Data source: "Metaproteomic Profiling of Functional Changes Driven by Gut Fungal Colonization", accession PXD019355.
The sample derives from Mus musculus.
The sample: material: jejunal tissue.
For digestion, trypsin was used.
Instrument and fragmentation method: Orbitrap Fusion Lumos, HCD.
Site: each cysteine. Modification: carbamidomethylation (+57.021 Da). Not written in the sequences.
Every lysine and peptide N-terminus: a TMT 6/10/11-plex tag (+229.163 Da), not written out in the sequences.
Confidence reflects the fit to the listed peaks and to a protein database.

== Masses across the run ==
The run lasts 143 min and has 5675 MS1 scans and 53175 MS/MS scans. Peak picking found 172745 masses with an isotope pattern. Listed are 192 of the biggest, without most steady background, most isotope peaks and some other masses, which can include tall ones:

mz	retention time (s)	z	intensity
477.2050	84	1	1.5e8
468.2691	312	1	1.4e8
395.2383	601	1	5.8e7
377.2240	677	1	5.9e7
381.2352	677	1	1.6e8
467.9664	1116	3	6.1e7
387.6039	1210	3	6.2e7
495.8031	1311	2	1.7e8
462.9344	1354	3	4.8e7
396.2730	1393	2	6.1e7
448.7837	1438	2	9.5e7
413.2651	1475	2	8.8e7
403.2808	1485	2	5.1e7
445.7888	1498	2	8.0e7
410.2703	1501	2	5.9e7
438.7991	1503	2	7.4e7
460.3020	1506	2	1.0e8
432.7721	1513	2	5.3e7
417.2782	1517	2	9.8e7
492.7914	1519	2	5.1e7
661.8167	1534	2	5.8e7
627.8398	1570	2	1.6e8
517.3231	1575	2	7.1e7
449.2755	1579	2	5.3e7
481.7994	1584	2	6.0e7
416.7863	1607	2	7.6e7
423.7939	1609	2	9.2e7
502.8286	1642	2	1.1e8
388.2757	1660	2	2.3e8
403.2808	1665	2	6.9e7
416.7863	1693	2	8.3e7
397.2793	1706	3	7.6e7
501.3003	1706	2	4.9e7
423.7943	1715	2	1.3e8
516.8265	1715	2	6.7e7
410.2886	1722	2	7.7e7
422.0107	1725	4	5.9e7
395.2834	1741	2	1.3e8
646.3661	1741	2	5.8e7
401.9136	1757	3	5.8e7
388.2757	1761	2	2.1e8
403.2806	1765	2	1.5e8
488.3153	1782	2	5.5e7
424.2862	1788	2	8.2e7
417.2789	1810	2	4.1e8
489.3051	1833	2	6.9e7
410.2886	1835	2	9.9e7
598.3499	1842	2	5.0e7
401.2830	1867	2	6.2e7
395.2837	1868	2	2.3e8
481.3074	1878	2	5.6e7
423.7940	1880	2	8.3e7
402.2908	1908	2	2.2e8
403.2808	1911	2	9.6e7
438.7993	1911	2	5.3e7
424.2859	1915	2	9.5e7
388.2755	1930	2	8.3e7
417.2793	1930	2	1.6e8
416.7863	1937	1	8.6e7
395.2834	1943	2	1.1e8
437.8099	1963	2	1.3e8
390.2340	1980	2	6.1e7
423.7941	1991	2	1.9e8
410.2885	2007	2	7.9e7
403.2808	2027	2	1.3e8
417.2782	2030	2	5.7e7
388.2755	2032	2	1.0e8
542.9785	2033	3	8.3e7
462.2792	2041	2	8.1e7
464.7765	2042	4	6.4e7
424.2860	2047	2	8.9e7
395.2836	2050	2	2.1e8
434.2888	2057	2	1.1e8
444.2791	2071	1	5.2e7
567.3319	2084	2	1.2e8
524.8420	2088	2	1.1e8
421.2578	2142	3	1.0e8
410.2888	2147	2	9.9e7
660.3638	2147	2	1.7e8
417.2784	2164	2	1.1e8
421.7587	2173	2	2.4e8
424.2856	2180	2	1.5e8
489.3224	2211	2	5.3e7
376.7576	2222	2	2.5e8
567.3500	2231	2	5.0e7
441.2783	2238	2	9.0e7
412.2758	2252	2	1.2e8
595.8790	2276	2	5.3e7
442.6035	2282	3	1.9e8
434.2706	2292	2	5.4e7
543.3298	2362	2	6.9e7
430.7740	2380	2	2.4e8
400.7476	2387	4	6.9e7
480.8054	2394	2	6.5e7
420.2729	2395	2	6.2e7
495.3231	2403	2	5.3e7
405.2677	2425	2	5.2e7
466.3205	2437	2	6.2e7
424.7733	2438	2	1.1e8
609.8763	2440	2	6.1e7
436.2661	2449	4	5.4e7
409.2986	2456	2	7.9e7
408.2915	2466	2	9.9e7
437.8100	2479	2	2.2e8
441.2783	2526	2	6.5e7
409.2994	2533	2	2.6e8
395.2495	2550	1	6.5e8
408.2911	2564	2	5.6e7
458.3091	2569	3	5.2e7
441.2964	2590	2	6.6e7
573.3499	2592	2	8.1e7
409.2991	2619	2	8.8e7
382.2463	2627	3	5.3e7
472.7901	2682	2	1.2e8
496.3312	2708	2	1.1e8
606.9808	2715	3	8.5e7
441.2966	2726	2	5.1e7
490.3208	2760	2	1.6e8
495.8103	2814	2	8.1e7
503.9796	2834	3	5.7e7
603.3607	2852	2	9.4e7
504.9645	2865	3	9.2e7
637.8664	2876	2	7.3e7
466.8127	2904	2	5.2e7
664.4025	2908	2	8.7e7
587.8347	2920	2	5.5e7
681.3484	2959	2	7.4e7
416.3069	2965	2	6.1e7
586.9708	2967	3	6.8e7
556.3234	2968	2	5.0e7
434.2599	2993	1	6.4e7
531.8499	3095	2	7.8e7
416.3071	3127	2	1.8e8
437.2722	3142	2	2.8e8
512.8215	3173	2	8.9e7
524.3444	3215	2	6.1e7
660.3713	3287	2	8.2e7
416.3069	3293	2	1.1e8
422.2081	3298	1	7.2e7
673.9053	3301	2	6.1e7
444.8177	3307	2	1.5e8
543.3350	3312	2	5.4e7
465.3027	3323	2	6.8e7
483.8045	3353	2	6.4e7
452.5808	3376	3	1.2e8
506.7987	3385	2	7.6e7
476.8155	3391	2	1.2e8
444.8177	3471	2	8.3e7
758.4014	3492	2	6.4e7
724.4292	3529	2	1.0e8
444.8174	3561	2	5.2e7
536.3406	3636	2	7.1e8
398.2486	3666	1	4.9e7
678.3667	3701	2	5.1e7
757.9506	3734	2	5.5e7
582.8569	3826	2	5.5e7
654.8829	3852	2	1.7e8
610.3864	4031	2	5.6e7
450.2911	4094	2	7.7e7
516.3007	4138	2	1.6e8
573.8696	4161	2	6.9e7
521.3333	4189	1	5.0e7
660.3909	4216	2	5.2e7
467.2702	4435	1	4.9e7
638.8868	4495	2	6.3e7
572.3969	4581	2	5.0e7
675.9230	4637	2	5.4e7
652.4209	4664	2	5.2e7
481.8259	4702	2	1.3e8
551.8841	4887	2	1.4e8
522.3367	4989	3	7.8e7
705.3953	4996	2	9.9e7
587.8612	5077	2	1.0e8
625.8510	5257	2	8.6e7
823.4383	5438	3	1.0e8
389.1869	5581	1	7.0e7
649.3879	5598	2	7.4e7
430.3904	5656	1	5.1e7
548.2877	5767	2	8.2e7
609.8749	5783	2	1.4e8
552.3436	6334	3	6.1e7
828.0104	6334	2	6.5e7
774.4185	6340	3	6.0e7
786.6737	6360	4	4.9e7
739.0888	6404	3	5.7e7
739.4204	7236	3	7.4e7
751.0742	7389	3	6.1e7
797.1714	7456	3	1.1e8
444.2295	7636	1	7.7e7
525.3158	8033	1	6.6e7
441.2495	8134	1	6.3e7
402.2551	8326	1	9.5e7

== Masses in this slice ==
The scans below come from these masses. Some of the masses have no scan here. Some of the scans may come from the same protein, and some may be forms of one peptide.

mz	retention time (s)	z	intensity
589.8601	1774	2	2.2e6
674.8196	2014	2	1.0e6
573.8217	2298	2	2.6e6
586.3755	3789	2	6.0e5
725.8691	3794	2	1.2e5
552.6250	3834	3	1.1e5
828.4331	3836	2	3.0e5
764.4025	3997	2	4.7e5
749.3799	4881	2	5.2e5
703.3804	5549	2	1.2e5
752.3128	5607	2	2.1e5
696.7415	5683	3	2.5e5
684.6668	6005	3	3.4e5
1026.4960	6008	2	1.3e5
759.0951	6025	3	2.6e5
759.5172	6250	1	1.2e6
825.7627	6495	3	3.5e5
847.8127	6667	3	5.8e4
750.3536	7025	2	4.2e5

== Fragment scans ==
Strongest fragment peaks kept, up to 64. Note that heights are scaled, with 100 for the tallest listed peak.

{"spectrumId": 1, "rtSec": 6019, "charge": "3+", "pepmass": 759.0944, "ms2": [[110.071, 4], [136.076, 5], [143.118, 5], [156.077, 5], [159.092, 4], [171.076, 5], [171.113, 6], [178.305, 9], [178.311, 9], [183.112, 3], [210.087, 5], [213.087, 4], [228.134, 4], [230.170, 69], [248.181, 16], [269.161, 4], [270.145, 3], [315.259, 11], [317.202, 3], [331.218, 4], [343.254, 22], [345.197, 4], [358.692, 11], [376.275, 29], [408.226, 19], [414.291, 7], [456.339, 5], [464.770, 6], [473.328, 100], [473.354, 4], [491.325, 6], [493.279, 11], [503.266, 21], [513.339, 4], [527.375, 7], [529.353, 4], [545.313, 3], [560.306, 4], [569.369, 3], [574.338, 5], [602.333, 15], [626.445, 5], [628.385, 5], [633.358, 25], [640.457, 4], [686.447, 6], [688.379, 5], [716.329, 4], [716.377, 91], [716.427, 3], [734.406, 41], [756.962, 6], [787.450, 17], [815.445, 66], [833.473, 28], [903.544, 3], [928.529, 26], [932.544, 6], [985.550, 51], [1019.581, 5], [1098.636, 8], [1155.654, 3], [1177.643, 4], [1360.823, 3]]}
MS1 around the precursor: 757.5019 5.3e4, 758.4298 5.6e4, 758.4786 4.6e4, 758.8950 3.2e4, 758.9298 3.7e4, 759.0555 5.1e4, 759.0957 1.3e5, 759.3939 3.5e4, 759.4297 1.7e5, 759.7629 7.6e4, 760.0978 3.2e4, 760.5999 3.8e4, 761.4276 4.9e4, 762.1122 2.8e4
Suggested sequence: GSEVNVIGIGTSVVTCPK
Reliability: 99%
Alternative assignments: none close
Source protein: Nicotinate phosphoribosyltransferase (Naprt, Q8CC86)
Fragment matches: 143.118 int IG-CO, 171.113 int IG, 228.134 int GIG, 230.170 whole tag, 376.275 y(1), 473.328 y(2), 503.266 b(3), 574.338 a(4), 602.333 b(4), 633.358 y(3), 688.379 a(5), 716.377 b(5), 734.406 y(4), 787.450 a(6), 815.445 b(6), 833.473 y(5), 928.529 b(7), 932.544 y(6), 985.550 b(8), 1019.581 y(7), 1098.636 b(9), 1155.654 b(10), 1177.643 y(9)

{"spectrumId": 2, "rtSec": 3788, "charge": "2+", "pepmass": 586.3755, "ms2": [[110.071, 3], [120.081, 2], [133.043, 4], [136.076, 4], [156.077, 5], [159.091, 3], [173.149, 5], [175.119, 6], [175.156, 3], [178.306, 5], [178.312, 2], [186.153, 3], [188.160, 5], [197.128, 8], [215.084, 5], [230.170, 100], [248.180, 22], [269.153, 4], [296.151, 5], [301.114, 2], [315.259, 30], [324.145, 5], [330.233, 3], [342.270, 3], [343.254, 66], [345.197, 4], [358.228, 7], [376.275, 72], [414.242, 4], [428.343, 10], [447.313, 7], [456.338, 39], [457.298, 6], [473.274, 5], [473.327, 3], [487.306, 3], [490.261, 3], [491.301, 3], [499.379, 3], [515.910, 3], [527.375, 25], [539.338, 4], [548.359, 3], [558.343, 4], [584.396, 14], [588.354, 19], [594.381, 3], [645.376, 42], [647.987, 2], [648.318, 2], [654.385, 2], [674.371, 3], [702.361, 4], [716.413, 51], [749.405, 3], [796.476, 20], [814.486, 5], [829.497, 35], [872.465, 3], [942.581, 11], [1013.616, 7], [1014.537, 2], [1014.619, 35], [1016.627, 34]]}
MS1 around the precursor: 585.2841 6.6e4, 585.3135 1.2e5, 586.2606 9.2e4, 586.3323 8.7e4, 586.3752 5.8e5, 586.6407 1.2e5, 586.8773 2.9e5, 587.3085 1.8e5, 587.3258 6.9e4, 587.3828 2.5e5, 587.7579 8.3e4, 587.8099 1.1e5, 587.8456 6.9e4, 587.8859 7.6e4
Suggested sequence: LIAGPDK
Reliability: 98%
Alternative assignments: none close
Source protein: Nicotinate phosphoribosyltransferase (Naprt, Q8CC86) (or a close relative)
Fragment matches: 230.170 whole tag, 315.259 a(1), 343.254 b(1), 376.275 y(1), 428.343 a(2), 456.338 b(2), 491.301 y(2), 499.379 a(3), 527.375 b(3), 584.396 b(4), 588.354 y(3), 645.376 y(4), 716.413 y(5), 796.476 b(6), 829.497 y(6)

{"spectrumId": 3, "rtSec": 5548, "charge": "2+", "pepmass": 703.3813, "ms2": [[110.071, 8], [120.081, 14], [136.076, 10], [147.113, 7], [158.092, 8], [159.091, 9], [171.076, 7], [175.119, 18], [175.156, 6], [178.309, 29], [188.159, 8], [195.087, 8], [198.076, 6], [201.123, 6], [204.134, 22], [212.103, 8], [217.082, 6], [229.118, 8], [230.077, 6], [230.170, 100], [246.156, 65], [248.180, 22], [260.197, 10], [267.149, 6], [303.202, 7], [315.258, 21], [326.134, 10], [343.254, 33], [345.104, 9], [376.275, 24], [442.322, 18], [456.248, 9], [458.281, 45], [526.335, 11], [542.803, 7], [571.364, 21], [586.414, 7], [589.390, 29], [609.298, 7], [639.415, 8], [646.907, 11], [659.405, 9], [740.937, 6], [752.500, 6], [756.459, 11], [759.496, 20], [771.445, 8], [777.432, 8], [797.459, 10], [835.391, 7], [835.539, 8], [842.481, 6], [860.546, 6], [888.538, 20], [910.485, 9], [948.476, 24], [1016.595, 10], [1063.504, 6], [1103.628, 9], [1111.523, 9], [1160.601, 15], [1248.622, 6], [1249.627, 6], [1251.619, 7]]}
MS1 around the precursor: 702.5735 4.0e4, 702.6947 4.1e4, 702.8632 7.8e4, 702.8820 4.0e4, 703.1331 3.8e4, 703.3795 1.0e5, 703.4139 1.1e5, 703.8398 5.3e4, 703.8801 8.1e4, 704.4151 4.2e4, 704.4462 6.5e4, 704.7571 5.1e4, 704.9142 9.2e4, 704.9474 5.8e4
Suggested sequence: IDLPETFDAR
Reliability: 99%
Alternative assignments: none close
Source protein: Cathepsin B (Ctsb, P10605)
Fragment matches: 120.081 imm F, 158.092 y(1)-NH3, 175.119 y(1), 230.170 whole tag, 246.156 y(2), 315.258 a(1), 343.254 b(1), 458.281 b(2), 571.364 b(3), 609.298 y(5), 797.459 b(5), 835.391 y(7), 948.476 y(8), 1063.504 y(9), 1160.601 b(8)

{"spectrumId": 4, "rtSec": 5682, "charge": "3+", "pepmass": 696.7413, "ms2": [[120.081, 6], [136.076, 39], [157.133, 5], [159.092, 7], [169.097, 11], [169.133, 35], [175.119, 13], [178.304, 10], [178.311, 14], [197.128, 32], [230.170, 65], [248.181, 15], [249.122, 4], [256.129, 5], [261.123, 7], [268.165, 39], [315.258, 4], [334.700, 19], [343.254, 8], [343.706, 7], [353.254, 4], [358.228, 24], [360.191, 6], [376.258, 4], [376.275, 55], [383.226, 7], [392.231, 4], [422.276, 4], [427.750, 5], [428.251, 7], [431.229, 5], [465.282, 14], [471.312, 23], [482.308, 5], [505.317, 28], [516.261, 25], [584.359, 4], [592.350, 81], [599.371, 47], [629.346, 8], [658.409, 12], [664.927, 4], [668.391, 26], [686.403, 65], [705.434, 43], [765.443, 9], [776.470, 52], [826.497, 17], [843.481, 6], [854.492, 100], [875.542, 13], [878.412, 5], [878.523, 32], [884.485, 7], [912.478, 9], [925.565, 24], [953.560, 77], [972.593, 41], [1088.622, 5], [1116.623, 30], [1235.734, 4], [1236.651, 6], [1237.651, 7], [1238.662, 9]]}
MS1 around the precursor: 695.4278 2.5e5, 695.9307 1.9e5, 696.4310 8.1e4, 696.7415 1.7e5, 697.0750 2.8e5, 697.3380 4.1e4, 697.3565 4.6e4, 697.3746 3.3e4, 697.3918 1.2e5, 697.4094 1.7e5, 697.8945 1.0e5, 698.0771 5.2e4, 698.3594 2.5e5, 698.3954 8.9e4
Suggested sequence: QLQSPAVYPVALSEK
Reliability: 99%
Alternative assignments: none close
Source protein: Nicotinate phosphoribosyltransferase (Naprt, Q8CC86)
Fragment matches: 136.076 imm Y, 169.097 int PA, 169.133 int PV-CO, 197.128 int PV, 230.170 whole tag, 256.129 int SPA, 261.123 int YP, 268.165 int PAV, 358.228 b(1), 360.191 int VYP, 376.275 y(1), 431.229 int PAVY, 471.312 b(2), 505.317 y(2), 592.350 y(3), 599.371 b(3), 658.409 a(4), 668.391 b(4)-H2O, 686.403 b(4), 705.434 y(4), 765.443 b(5)-H2O, 776.470 y(5), 826.497 a(6), 854.492 b(6), 875.542 y(6), 925.565 a(7), 953.560 b(7), 972.593 y(7), 1088.622 a(8), 1116.623 b(8)

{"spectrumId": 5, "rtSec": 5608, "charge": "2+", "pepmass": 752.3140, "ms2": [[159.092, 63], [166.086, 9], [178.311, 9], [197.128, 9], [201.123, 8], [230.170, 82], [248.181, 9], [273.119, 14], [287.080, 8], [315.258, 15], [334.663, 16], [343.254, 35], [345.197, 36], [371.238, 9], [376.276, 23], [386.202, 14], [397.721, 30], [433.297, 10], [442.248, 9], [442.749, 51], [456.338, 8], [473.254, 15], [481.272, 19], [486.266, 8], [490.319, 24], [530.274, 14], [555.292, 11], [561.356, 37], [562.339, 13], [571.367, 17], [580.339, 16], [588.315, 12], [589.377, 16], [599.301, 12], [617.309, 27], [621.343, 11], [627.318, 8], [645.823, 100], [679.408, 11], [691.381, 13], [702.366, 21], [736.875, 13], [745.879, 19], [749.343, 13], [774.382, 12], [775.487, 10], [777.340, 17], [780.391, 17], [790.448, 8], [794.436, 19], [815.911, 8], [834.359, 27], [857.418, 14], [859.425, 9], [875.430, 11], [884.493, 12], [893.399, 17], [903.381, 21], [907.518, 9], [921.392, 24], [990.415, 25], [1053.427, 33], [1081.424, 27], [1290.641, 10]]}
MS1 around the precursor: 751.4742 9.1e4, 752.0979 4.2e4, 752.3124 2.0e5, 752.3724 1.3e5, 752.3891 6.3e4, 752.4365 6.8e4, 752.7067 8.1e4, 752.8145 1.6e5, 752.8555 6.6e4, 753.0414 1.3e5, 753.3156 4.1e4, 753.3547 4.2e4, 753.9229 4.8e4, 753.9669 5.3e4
Suggested sequence: DQGSCGSCWAF
Reliability: 99%
Alternative assignments: none close
Source protein: Cathepsin B (Ctsb, P10605)
Fragment matches: 159.092 imm W, 166.086 y(1), 230.170 whole tag, 273.119 int QGS, 345.197 b(1), 473.254 b(2), 530.274 b(3), 599.301 b(4)-H2O, 617.309 b(4), 749.343 a(5), 777.340 b(5), 834.359 b(6), 893.399 a(7), 903.381 b(7)-H2O, 921.392 b(7), 1053.427 a(8), 1081.424 b(8)

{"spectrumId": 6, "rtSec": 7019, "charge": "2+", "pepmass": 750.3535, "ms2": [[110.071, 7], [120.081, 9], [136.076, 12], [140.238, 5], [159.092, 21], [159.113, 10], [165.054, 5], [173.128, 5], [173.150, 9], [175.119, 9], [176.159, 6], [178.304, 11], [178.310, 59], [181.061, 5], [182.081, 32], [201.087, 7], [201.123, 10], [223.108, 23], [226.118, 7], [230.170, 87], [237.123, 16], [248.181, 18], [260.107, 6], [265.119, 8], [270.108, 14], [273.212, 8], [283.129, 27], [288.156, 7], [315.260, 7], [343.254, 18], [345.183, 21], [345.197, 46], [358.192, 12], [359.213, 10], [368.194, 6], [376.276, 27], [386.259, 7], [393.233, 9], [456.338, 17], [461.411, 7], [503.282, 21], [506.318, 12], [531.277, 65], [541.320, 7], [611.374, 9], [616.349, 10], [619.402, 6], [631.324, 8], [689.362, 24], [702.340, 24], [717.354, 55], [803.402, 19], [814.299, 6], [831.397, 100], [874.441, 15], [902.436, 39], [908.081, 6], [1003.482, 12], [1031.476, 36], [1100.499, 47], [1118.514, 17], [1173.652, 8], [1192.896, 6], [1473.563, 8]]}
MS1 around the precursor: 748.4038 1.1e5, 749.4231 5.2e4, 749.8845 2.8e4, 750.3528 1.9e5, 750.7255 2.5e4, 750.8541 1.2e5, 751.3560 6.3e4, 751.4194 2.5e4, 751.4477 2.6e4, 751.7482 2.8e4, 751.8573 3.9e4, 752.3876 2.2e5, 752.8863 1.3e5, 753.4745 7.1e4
Suggested sequence: DWWNAESVTY
Reliability: 99%
Alternative assignments: none close
Source protein: Diacylglycerol O-acyltransferase 1 (Dgat1, Q9Z2A7)
Fragment matches: 136.076 imm Y, 159.092 imm W, 173.128 int VT-CO, 182.081 y(1), 201.087 int AE, 201.123 int VT, 230.170 whole tag, 265.119 y(2)-H2O, 283.129 y(2), 288.156 int SVT, 345.197 b(1), 503.282 a(2), 531.277 b(2), 689.362 a(3), 717.354 b(3), 803.402 a(4), 831.397 b(4), 874.441 a(5), 902.436 b(5), 1003.482 a(6), 1031.476 b(6), 1100.499 b(7)-H2O, 1118.514 b(7)

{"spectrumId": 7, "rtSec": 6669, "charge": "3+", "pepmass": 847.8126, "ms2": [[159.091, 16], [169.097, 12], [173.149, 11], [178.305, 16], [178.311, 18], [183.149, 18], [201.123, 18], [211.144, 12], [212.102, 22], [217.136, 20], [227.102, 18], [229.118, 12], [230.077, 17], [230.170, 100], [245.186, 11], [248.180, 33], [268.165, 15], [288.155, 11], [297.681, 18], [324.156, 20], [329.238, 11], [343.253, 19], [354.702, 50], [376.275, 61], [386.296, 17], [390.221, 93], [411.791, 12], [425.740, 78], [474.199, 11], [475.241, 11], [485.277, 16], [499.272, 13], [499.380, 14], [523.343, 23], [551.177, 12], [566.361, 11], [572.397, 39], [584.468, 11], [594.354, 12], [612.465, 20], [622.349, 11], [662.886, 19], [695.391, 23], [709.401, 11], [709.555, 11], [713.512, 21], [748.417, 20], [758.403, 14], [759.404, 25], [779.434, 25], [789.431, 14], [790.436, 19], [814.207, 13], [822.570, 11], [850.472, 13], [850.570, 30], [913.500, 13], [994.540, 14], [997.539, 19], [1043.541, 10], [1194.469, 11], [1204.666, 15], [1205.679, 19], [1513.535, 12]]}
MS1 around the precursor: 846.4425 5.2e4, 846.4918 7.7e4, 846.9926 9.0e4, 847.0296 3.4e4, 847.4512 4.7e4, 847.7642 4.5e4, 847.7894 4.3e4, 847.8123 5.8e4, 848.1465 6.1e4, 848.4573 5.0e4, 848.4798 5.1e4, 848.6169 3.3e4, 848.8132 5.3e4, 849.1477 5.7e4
Suggested sequence: LNHNAAFVQIPIGLEGDFK
Reliability: 99%
Alternative assignments: none close
Source protein: Elongation factor G, mitochondrial (Gfm1, Q8K0D5)
Fragment matches: 230.170 whole tag, 268.165 int PIG, 297.681 b(3)²⁺, 343.253 b(1), 354.702 b(4)²⁺, 376.275 y(1), 390.221 b(5)²⁺, 425.740 b(6)²⁺, 499.272 b(7)²⁺, 523.343 y(2), 566.361 a(3), 594.354 b(3), 695.391 y(4), 779.434 b(5), 850.472 b(6), 994.540 y(7), 997.539 b(7), 1204.666 y(9), 1205.679 y(9) 13C

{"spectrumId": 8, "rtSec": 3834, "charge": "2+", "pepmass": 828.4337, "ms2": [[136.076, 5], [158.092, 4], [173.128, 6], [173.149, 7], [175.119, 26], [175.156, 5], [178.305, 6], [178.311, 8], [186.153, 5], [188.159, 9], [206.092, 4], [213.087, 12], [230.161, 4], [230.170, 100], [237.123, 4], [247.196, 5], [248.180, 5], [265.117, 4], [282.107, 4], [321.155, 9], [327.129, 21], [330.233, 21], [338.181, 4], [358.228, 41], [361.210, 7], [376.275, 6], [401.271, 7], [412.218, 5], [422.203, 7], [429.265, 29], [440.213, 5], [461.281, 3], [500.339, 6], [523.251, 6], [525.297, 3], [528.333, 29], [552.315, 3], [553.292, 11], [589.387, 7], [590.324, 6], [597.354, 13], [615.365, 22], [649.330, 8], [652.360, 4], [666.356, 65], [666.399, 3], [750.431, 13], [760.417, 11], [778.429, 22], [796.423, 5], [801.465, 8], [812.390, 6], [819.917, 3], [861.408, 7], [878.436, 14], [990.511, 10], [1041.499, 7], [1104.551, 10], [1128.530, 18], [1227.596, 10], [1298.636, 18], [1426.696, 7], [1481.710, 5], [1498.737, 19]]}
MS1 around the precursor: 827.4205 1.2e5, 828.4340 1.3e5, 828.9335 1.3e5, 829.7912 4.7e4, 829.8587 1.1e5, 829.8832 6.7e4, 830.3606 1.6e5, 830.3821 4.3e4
Suggested sequence: QAVSYPDNLTYR
Reliability: 99%
Alternative assignments: none close
Source protein: Diacylglycerol O-acyltransferase 1 (Dgat1, Q9Z2A7)
Fragment matches: 136.076 imm Y, 158.092 y(1)-NH3, 175.119 y(1), 213.087 int PD, 230.170 whole tag, 237.123 int TY-CO, 265.117 int TY, 321.155 y(2)-NH3, 327.129 int PDN, 330.233 a(1), 338.181 y(2), 358.228 b(1), 401.271 a(2), 422.203 y(3)-NH3, 429.265 b(2), 440.213 int PDNL, 500.339 a(3), 528.333 b(3), 552.315 y(4), 597.354 b(4)-H2O, 615.365 b(4), 649.330 y(5)-NH3, 666.356 y(5), 750.431 a(5), 760.417 b(5)-H2O, 778.429 b(5), 819.917 precursor-NH3²⁺, 861.408 y(7)-NH3, 878.436 y(7), 990.511 b(7), 1041.499 y(8), 1104.551 b(8), 1128.530 y(9), 1227.596 y(10), 1298.636 y(11)

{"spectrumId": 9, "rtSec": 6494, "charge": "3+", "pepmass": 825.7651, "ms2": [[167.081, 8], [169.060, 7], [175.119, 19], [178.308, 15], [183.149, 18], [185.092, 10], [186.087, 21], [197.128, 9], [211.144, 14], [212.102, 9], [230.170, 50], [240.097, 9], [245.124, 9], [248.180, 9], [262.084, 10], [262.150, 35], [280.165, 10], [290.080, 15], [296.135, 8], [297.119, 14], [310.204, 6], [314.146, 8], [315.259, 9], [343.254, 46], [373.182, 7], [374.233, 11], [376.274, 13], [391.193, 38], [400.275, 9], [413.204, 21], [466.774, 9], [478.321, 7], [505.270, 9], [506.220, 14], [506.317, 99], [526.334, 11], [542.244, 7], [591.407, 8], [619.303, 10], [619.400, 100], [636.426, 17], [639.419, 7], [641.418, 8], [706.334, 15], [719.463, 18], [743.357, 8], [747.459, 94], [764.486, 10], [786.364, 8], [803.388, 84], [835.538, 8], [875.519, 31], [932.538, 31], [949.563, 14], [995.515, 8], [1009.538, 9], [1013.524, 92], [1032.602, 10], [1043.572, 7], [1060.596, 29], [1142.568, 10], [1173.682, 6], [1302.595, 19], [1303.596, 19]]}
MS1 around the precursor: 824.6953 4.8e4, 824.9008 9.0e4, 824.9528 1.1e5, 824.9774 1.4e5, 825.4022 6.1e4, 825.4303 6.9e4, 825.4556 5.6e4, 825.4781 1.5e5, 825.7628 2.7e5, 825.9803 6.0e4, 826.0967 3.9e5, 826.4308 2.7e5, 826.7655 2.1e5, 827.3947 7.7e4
Suggested sequence: LYLQQGQLCEPLPSLDESR
Reliability: 99%
Alternative assignments: none close
Source protein: Nicotinate phosphoribosyltransferase (Naprt, Q8CC86)
Fragment matches: 167.081 int PS-H2O, 175.119 y(1), 183.149 int PL-CO, 185.092 int PS, 186.087 int QG, 211.144 int PL, 230.170 whole tag, 245.124 y(2)-NH3, 262.084 int CE-CO, 262.150 y(2), 290.080 int CE, 314.146 int QQG, 315.259 a(1), 343.254 b(1), 373.182 y(3)-H2O, 391.193 y(3), 413.204 int PSLD, 478.321 a(2), 506.220 y(4), 506.317 b(2), 542.244 int PSLDE, 591.407 a(3), 619.303 y(5), 619.400 b(3), 706.334 y(6), 719.463 a(4), 747.459 b(4), 786.364 y(7)-NH3, 803.388 y(7), 875.519 b(5), 932.538 b(6), 995.515 y(9)-H2O, 1013.524 y(9), 1032.602 a(7), 1043.572 b(7)-NH3, 1060.596 b(7), 1142.568 y(10), 1173.682 b(8), 1302.595 y(11), 1303.596 y(11) 13C

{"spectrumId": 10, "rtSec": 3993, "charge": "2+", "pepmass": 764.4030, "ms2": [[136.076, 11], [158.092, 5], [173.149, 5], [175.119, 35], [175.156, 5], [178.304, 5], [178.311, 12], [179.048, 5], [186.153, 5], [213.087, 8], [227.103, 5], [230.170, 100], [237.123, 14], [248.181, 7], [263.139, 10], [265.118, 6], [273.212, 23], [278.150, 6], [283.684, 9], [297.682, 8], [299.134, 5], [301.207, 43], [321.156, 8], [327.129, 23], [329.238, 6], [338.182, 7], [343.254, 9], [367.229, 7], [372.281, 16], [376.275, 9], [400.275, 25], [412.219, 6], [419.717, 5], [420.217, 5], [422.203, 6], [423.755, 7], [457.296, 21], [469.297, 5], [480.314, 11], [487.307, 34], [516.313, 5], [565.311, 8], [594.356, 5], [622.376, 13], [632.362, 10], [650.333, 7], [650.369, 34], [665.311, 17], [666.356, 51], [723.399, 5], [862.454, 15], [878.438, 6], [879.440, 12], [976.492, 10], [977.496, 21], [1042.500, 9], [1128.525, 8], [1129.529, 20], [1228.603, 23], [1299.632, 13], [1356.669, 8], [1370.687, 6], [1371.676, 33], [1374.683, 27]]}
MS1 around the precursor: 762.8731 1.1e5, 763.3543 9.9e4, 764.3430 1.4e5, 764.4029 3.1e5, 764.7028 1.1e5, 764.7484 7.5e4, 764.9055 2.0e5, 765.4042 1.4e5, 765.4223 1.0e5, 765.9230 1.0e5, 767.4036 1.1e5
Compared with scan 8, the neutral mass is about 128.06 Da lighter. The peaks in common include scan 8's y(1), y(2), y(5), y(7) and y(9). Shifted by that mass: that scan's b(2) to 301.207 (b(1) here), b(3) to 400.275 (b(2) here), b(4) to 487.307 (b(3) here), b(5) to 650.369 (b(4) here), b(7) to 862.454 (b(6) here).
Suggested sequence: AVSYPDNLTYR
Reliability: 99%
Alternative assignments: none close
Source protein: Diacylglycerol O-acyltransferase 1 (Dgat1, Q9Z2A7)
Fragment matches: 136.076 imm Y, 158.092 y(1)-NH3, 175.119 y(1), 230.170 whole tag, 273.212 a(1), 301.207 b(1), 321.156 y(2)-NH3, 327.129 int PDN, 338.182 y(2), 372.281 a(2), 400.275 b(2), 422.203 y(3)-NH3, 469.297 b(3)-H2O, 487.307 b(3), 622.376 a(4), 632.362 b(4)-H2O, 650.369 b(4), 666.356 y(5), 862.454 b(6), 878.438 y(7), 976.492 b(7), 1128.525 y(9)

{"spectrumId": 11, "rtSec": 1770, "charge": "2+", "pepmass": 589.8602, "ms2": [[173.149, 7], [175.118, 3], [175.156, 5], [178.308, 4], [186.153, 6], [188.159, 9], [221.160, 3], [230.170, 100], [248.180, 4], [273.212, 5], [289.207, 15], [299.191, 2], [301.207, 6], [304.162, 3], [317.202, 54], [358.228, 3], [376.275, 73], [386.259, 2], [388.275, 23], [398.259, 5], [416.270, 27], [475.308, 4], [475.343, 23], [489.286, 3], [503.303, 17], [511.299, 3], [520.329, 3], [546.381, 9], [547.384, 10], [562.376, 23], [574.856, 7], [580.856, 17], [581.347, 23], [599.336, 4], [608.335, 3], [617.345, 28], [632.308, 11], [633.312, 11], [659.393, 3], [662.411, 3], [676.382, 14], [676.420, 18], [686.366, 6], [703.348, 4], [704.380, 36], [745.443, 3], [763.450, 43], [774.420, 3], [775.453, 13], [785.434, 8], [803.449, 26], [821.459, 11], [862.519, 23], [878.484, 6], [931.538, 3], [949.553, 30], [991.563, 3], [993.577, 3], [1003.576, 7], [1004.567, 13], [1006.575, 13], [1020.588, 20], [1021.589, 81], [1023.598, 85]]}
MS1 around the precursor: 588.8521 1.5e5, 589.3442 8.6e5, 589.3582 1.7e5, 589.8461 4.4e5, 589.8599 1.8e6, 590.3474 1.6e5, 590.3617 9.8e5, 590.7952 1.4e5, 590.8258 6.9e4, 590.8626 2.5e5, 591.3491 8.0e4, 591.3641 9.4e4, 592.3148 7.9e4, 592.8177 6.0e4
Suggested sequence: SVSNSVK
Reliability: 99%
Alternative assignments: none close
Source protein: Cathepsin B (Ctsb, P10605)
Fragment matches: 230.170 whole tag, 289.207 a(1), 317.202 b(1), 376.275 y(1), 388.275 a(2), 398.259 b(2)-H2O, 416.270 b(2), 475.308 a(3), 475.343 y(2), 503.303 b(3), 562.376 y(3), 580.856 precursor-H2O²⁺, 581.347 precursor-NH3²⁺, 599.336 b(4)-H2O, 617.345 b(4), 659.393 y(4)-NH3, 676.382 a(5), 676.420 y(4), 686.366 b(5)-H2O, 704.380 b(5), 745.443 y(5)-H2O, 763.450 y(5), 775.453 a(6), 785.434 b(6)-H2O, 803.449 b(6), 862.519 y(6)

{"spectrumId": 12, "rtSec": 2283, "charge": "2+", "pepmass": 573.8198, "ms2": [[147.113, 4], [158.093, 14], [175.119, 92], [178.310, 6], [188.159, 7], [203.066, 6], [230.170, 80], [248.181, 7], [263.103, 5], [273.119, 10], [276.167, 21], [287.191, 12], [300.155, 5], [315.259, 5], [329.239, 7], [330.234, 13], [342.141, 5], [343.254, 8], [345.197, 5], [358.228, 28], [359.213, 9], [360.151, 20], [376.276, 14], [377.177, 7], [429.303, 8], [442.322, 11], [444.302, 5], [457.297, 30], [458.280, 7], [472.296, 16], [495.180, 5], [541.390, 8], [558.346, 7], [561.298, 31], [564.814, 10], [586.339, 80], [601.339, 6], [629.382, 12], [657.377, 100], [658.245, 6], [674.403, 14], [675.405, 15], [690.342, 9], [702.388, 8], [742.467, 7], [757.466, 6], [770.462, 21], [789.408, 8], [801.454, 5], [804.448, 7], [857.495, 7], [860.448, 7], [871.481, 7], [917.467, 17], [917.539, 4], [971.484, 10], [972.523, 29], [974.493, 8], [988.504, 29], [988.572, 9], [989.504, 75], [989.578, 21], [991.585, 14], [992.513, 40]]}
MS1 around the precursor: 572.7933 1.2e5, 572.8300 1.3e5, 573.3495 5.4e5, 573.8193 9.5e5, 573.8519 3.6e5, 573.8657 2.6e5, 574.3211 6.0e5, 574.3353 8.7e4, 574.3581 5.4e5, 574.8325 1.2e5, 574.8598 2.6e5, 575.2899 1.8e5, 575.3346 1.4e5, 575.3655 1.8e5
Suggested sequence: GAVEAISDR
Reliability: 99%
Alternative assignments: none close
Source protein: Cathepsin B (Ctsb, P10605)
Fragment matches: 158.093 y(1)-NH3, 175.119 y(1), 203.066 int SD, 230.170 whole tag, 273.119 y(2)-NH3, 287.191 b(1), 300.155 int AVE, 330.234 a(2), 358.228 b(2), 360.151 y(3)-NH3, 377.177 y(3), 429.303 a(3), 457.297 b(3), 558.346 a(4), 561.298 y(5), 564.814 precursor-H2O²⁺, 586.339 b(4), 629.382 a(5), 657.377 b(5), 690.342 y(6), 742.467 a(6), 770.462 b(6), 789.408 y(7), 857.495 b(7), 860.448 y(8), 972.523 b(8)

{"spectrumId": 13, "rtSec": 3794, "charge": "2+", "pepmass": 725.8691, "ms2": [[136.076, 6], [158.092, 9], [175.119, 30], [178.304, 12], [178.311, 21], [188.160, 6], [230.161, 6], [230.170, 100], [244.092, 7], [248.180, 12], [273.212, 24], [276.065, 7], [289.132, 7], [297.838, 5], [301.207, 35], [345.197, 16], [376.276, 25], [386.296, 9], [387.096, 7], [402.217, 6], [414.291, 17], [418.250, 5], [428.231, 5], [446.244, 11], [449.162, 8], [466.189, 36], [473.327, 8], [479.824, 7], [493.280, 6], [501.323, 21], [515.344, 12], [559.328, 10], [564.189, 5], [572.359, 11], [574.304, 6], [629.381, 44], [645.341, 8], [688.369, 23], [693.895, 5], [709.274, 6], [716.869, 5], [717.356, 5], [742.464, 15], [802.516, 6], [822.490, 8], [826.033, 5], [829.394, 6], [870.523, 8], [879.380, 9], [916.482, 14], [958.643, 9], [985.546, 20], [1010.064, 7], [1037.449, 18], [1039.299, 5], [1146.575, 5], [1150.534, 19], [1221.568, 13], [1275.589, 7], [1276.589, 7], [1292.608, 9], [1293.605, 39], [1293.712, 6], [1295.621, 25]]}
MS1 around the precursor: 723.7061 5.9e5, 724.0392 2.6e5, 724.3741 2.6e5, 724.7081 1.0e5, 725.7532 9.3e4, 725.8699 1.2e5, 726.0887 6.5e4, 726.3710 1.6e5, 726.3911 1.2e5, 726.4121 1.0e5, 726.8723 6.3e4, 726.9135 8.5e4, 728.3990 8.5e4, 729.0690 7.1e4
Suggested sequence: ALSAGLQDCMR
Reliability: 99%
Alternative assignments: none close
Source protein: Nicotinate phosphoribosyltransferase (Naprt, Q8CC86)
Fragment matches: 158.092 y(1)-NH3, 175.119 y(1), 230.170 whole tag, 244.092 int QD, 273.212 a(1), 276.065 int DC, 289.132 y(2)-NH3, 301.207 b(1), 386.296 a(2), 414.291 b(2), 449.162 y(3)-NH3, 466.189 y(3), 473.327 a(3), 501.323 b(3), 564.189 y(4)-NH3, 572.359 b(4), 629.381 b(5), 709.274 y(5), 716.869 precursor-H2O²⁺, 717.356 precursor-NH3²⁺, 742.464 b(6), 870.523 b(7), 879.380 y(7), 985.546 b(8), 1037.449 y(9), 1150.534 y(10)

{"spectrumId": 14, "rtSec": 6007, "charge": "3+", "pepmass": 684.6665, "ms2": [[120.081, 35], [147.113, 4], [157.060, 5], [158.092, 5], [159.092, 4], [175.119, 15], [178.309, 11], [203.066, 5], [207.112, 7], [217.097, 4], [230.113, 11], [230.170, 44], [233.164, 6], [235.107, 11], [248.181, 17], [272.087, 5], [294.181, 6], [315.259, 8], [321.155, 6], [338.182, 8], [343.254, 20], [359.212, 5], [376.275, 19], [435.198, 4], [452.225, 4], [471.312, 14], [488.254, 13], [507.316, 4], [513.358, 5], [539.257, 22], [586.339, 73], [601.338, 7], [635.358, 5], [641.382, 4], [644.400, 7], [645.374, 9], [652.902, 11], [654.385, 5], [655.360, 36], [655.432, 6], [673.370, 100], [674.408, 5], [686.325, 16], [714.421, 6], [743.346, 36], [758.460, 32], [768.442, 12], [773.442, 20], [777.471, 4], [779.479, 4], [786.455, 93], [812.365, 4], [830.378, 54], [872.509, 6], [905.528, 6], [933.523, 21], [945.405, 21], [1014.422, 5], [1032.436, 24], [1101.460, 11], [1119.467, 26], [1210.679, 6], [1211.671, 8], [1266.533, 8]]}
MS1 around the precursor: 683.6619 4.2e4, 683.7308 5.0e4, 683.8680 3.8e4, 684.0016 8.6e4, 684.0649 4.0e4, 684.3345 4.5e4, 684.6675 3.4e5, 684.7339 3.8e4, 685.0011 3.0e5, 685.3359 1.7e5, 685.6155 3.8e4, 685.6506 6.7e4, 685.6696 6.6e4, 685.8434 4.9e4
Suggested sequence: LQDSLFSSDSGFSNYR
Reliability: 99%
Alternative assignments: none close
Source protein: Diacylglycerol O-acyltransferase 1 (Dgat1, Q9Z2A7)
Fragment matches: 120.081 imm F, 158.092 y(1)-NH3, 175.119 y(1), 203.066 int DS, 207.112 int FS-CO, 217.097 int FS-H2O, 230.170 whole tag, 235.107 int FS, 315.259 a(1), 321.155 y(2)-NH3, 338.182 y(2), 343.254 b(1), 435.198 y(3)-NH3, 452.225 y(3), 471.312 b(2), 539.257 y(4), 586.339 b(3), 645.374 a(4), 655.360 b(4)-H2O, 673.370 b(4), 686.325 y(5), 743.346 y(6), 758.460 a(5), 768.442 b(5)-H2O, 786.455 b(5), 812.365 y(7)-H2O, 830.378 y(7), 905.528 a(6), 933.523 b(6), 945.405 y(8), 1014.422 y(9)-H2O, 1032.436 y(9), 1101.460 y(10)-H2O, 1119.467 y(10), 1266.533 y(11)

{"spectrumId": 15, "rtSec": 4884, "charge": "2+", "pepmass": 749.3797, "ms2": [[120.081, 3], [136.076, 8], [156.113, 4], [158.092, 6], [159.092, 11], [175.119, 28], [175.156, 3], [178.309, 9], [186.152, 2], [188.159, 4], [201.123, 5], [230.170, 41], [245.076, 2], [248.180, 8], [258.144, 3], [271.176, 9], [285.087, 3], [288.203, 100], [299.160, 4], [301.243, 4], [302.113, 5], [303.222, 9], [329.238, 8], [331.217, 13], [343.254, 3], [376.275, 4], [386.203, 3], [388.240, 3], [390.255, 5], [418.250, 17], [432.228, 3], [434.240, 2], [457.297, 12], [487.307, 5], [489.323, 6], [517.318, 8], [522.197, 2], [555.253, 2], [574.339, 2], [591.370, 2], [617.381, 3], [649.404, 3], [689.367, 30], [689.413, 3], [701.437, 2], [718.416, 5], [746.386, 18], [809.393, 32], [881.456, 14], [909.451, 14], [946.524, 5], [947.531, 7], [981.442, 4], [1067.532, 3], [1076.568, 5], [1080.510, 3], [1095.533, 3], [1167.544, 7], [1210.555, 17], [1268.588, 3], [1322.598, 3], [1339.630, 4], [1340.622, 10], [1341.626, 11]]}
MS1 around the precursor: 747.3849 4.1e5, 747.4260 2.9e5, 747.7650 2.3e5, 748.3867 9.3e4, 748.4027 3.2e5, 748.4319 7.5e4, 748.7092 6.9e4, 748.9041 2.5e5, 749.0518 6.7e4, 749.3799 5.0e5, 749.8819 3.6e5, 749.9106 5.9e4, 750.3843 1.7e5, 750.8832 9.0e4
Suggested sequence: TSVGDGYWDLR
Reliability: 99%
Alternative assignments: none close
Source protein: Diacylglycerol O-acyltransferase 1 (Dgat1, Q9Z2A7)
Fragment matches: 136.076 imm Y, 158.092 y(1)-NH3, 159.092 imm W, 175.119 y(1), 230.170 whole tag, 271.176 y(2)-NH3, 288.203 y(2), 302.113 int WD, 303.222 a(1), 331.217 b(1), 386.203 y(3)-NH3, 390.255 a(2), 418.250 b(2), 489.323 a(3), 517.318 b(3), 522.197 int DGYW, 574.339 b(4), 689.367 b(5), 746.386 b(6), 809.393 y(6), 881.456 a(7), 909.451 b(7), 981.442 y(8), 1067.532 a(8), 1080.510 y(9), 1095.533 b(8), 1167.544 y(10), 1210.555 b(9)

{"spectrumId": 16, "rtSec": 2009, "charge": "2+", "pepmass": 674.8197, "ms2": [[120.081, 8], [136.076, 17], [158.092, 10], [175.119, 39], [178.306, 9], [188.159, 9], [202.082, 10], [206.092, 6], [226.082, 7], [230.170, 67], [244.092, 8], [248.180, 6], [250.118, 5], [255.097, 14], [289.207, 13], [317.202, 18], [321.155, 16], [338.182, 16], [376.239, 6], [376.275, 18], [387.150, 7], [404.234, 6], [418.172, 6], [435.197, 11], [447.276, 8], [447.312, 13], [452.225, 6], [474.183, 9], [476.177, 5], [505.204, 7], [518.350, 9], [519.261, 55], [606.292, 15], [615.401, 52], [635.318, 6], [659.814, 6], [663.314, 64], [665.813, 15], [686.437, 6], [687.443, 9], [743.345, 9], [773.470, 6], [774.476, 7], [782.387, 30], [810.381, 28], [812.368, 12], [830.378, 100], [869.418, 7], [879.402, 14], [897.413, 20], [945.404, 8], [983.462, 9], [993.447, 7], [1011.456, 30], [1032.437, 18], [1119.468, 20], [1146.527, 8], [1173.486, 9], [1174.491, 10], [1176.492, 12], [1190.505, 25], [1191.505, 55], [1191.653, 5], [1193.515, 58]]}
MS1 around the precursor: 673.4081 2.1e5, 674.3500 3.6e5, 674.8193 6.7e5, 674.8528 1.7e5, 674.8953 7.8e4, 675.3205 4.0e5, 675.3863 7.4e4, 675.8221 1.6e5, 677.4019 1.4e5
Against scan 14, the neutral mass is about 703.35 Da lighter. Shared peaks include scan 14's y(1), y(2), y(3), y(6), y(7), y(8) and y(9).
Suggested sequence: SSDSGFSNYR
Reliability: 99%
Alternative assignments: none close
Source protein: Diacylglycerol O-acyltransferase 1 (Dgat1, Q9Z2A7)
Fragment matches: 120.081 imm F, 136.076 imm Y, 158.092 y(1)-NH3, 175.119 y(1), 202.082 int SN, 230.170 whole tag, 289.207 a(1), 317.202 b(1), 321.155 y(2)-NH3, 338.182 y(2), 376.239 a(2), 404.234 b(2), 435.197 y(3)-NH3, 452.225 y(3), 519.261 b(3), 606.292 b(4), 635.318 a(5), 663.314 b(5), 665.813 precursor-H2O²⁺, 743.345 y(6), 782.387 a(6), 810.381 b(6), 812.368 y(7)-H2O, 830.378 y(7), 869.418 a(7), 879.402 b(7)-H2O, 897.413 b(7), 945.404 y(8), 983.462 a(8), 993.447 b(8)-H2O, 1011.456 b(8), 1032.437 y(9)

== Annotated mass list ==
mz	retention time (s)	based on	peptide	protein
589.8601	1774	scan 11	SVSNSVK	Ctsb
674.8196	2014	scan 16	SSDSGFSNYR	Dgat1
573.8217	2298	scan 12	GAVEAISDR	Ctsb
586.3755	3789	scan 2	LIAGPDK	Naprt (or a close relative)
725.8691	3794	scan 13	ALSAGLQDCMR	Naprt
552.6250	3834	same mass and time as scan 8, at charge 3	QAVSYPDNLTYR	Dgat1
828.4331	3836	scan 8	QAVSYPDNLTYR	Dgat1
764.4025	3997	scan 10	AVSYPDNLTYR	Dgat1
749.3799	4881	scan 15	TSVGDGYWDLR	Dgat1
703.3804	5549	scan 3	IDLPETFDAR	Ctsb
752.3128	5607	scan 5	DQGSCGSCWAF	Ctsb
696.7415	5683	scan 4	QLQSPAVYPVALSEK	Naprt
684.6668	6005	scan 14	LQDSLFSSDSGFSNYR	Dgat1
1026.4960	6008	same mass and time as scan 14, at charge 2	LQDSLFSSDSGFSNYR	Dgat1
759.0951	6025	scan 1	GSEVNVIGIGTSVVTCPK	Naprt
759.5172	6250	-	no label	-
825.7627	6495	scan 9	LYLQQGQLCEPLPSLDESR	Naprt
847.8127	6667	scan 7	LNHNAAFVQIPIGLEGDFK	Gfm1
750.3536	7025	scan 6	DWWNAESVTY	Dgat1

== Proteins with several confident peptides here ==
- Scans 1, 2, 4, 9 and 13: 5 peptides of Nicotinate phosphoribosyltransferase (Naprt, Q8CC86). These scans cover residues 55-65, 157-163, 370-387, 476-494 and 510-524 of its 538 residues. 1 of the peptides could also come from a close relative.
- Scans 3, 5, 11 and 12: 4 peptides of Cathepsin B (Ctsb, P10605). These scans cover residues 78-87, 101-120 and 231-237 of its 339 residues.
- Scans 6, 8, 10, 14, 15 and 16: 6 peptides of Diacylglycerol O-acyltransferase 1 (Dgat1, Q9Z2A7). These scans cover residues 66-76, 80-95, 250-261 and 374-383 of its 498 residues.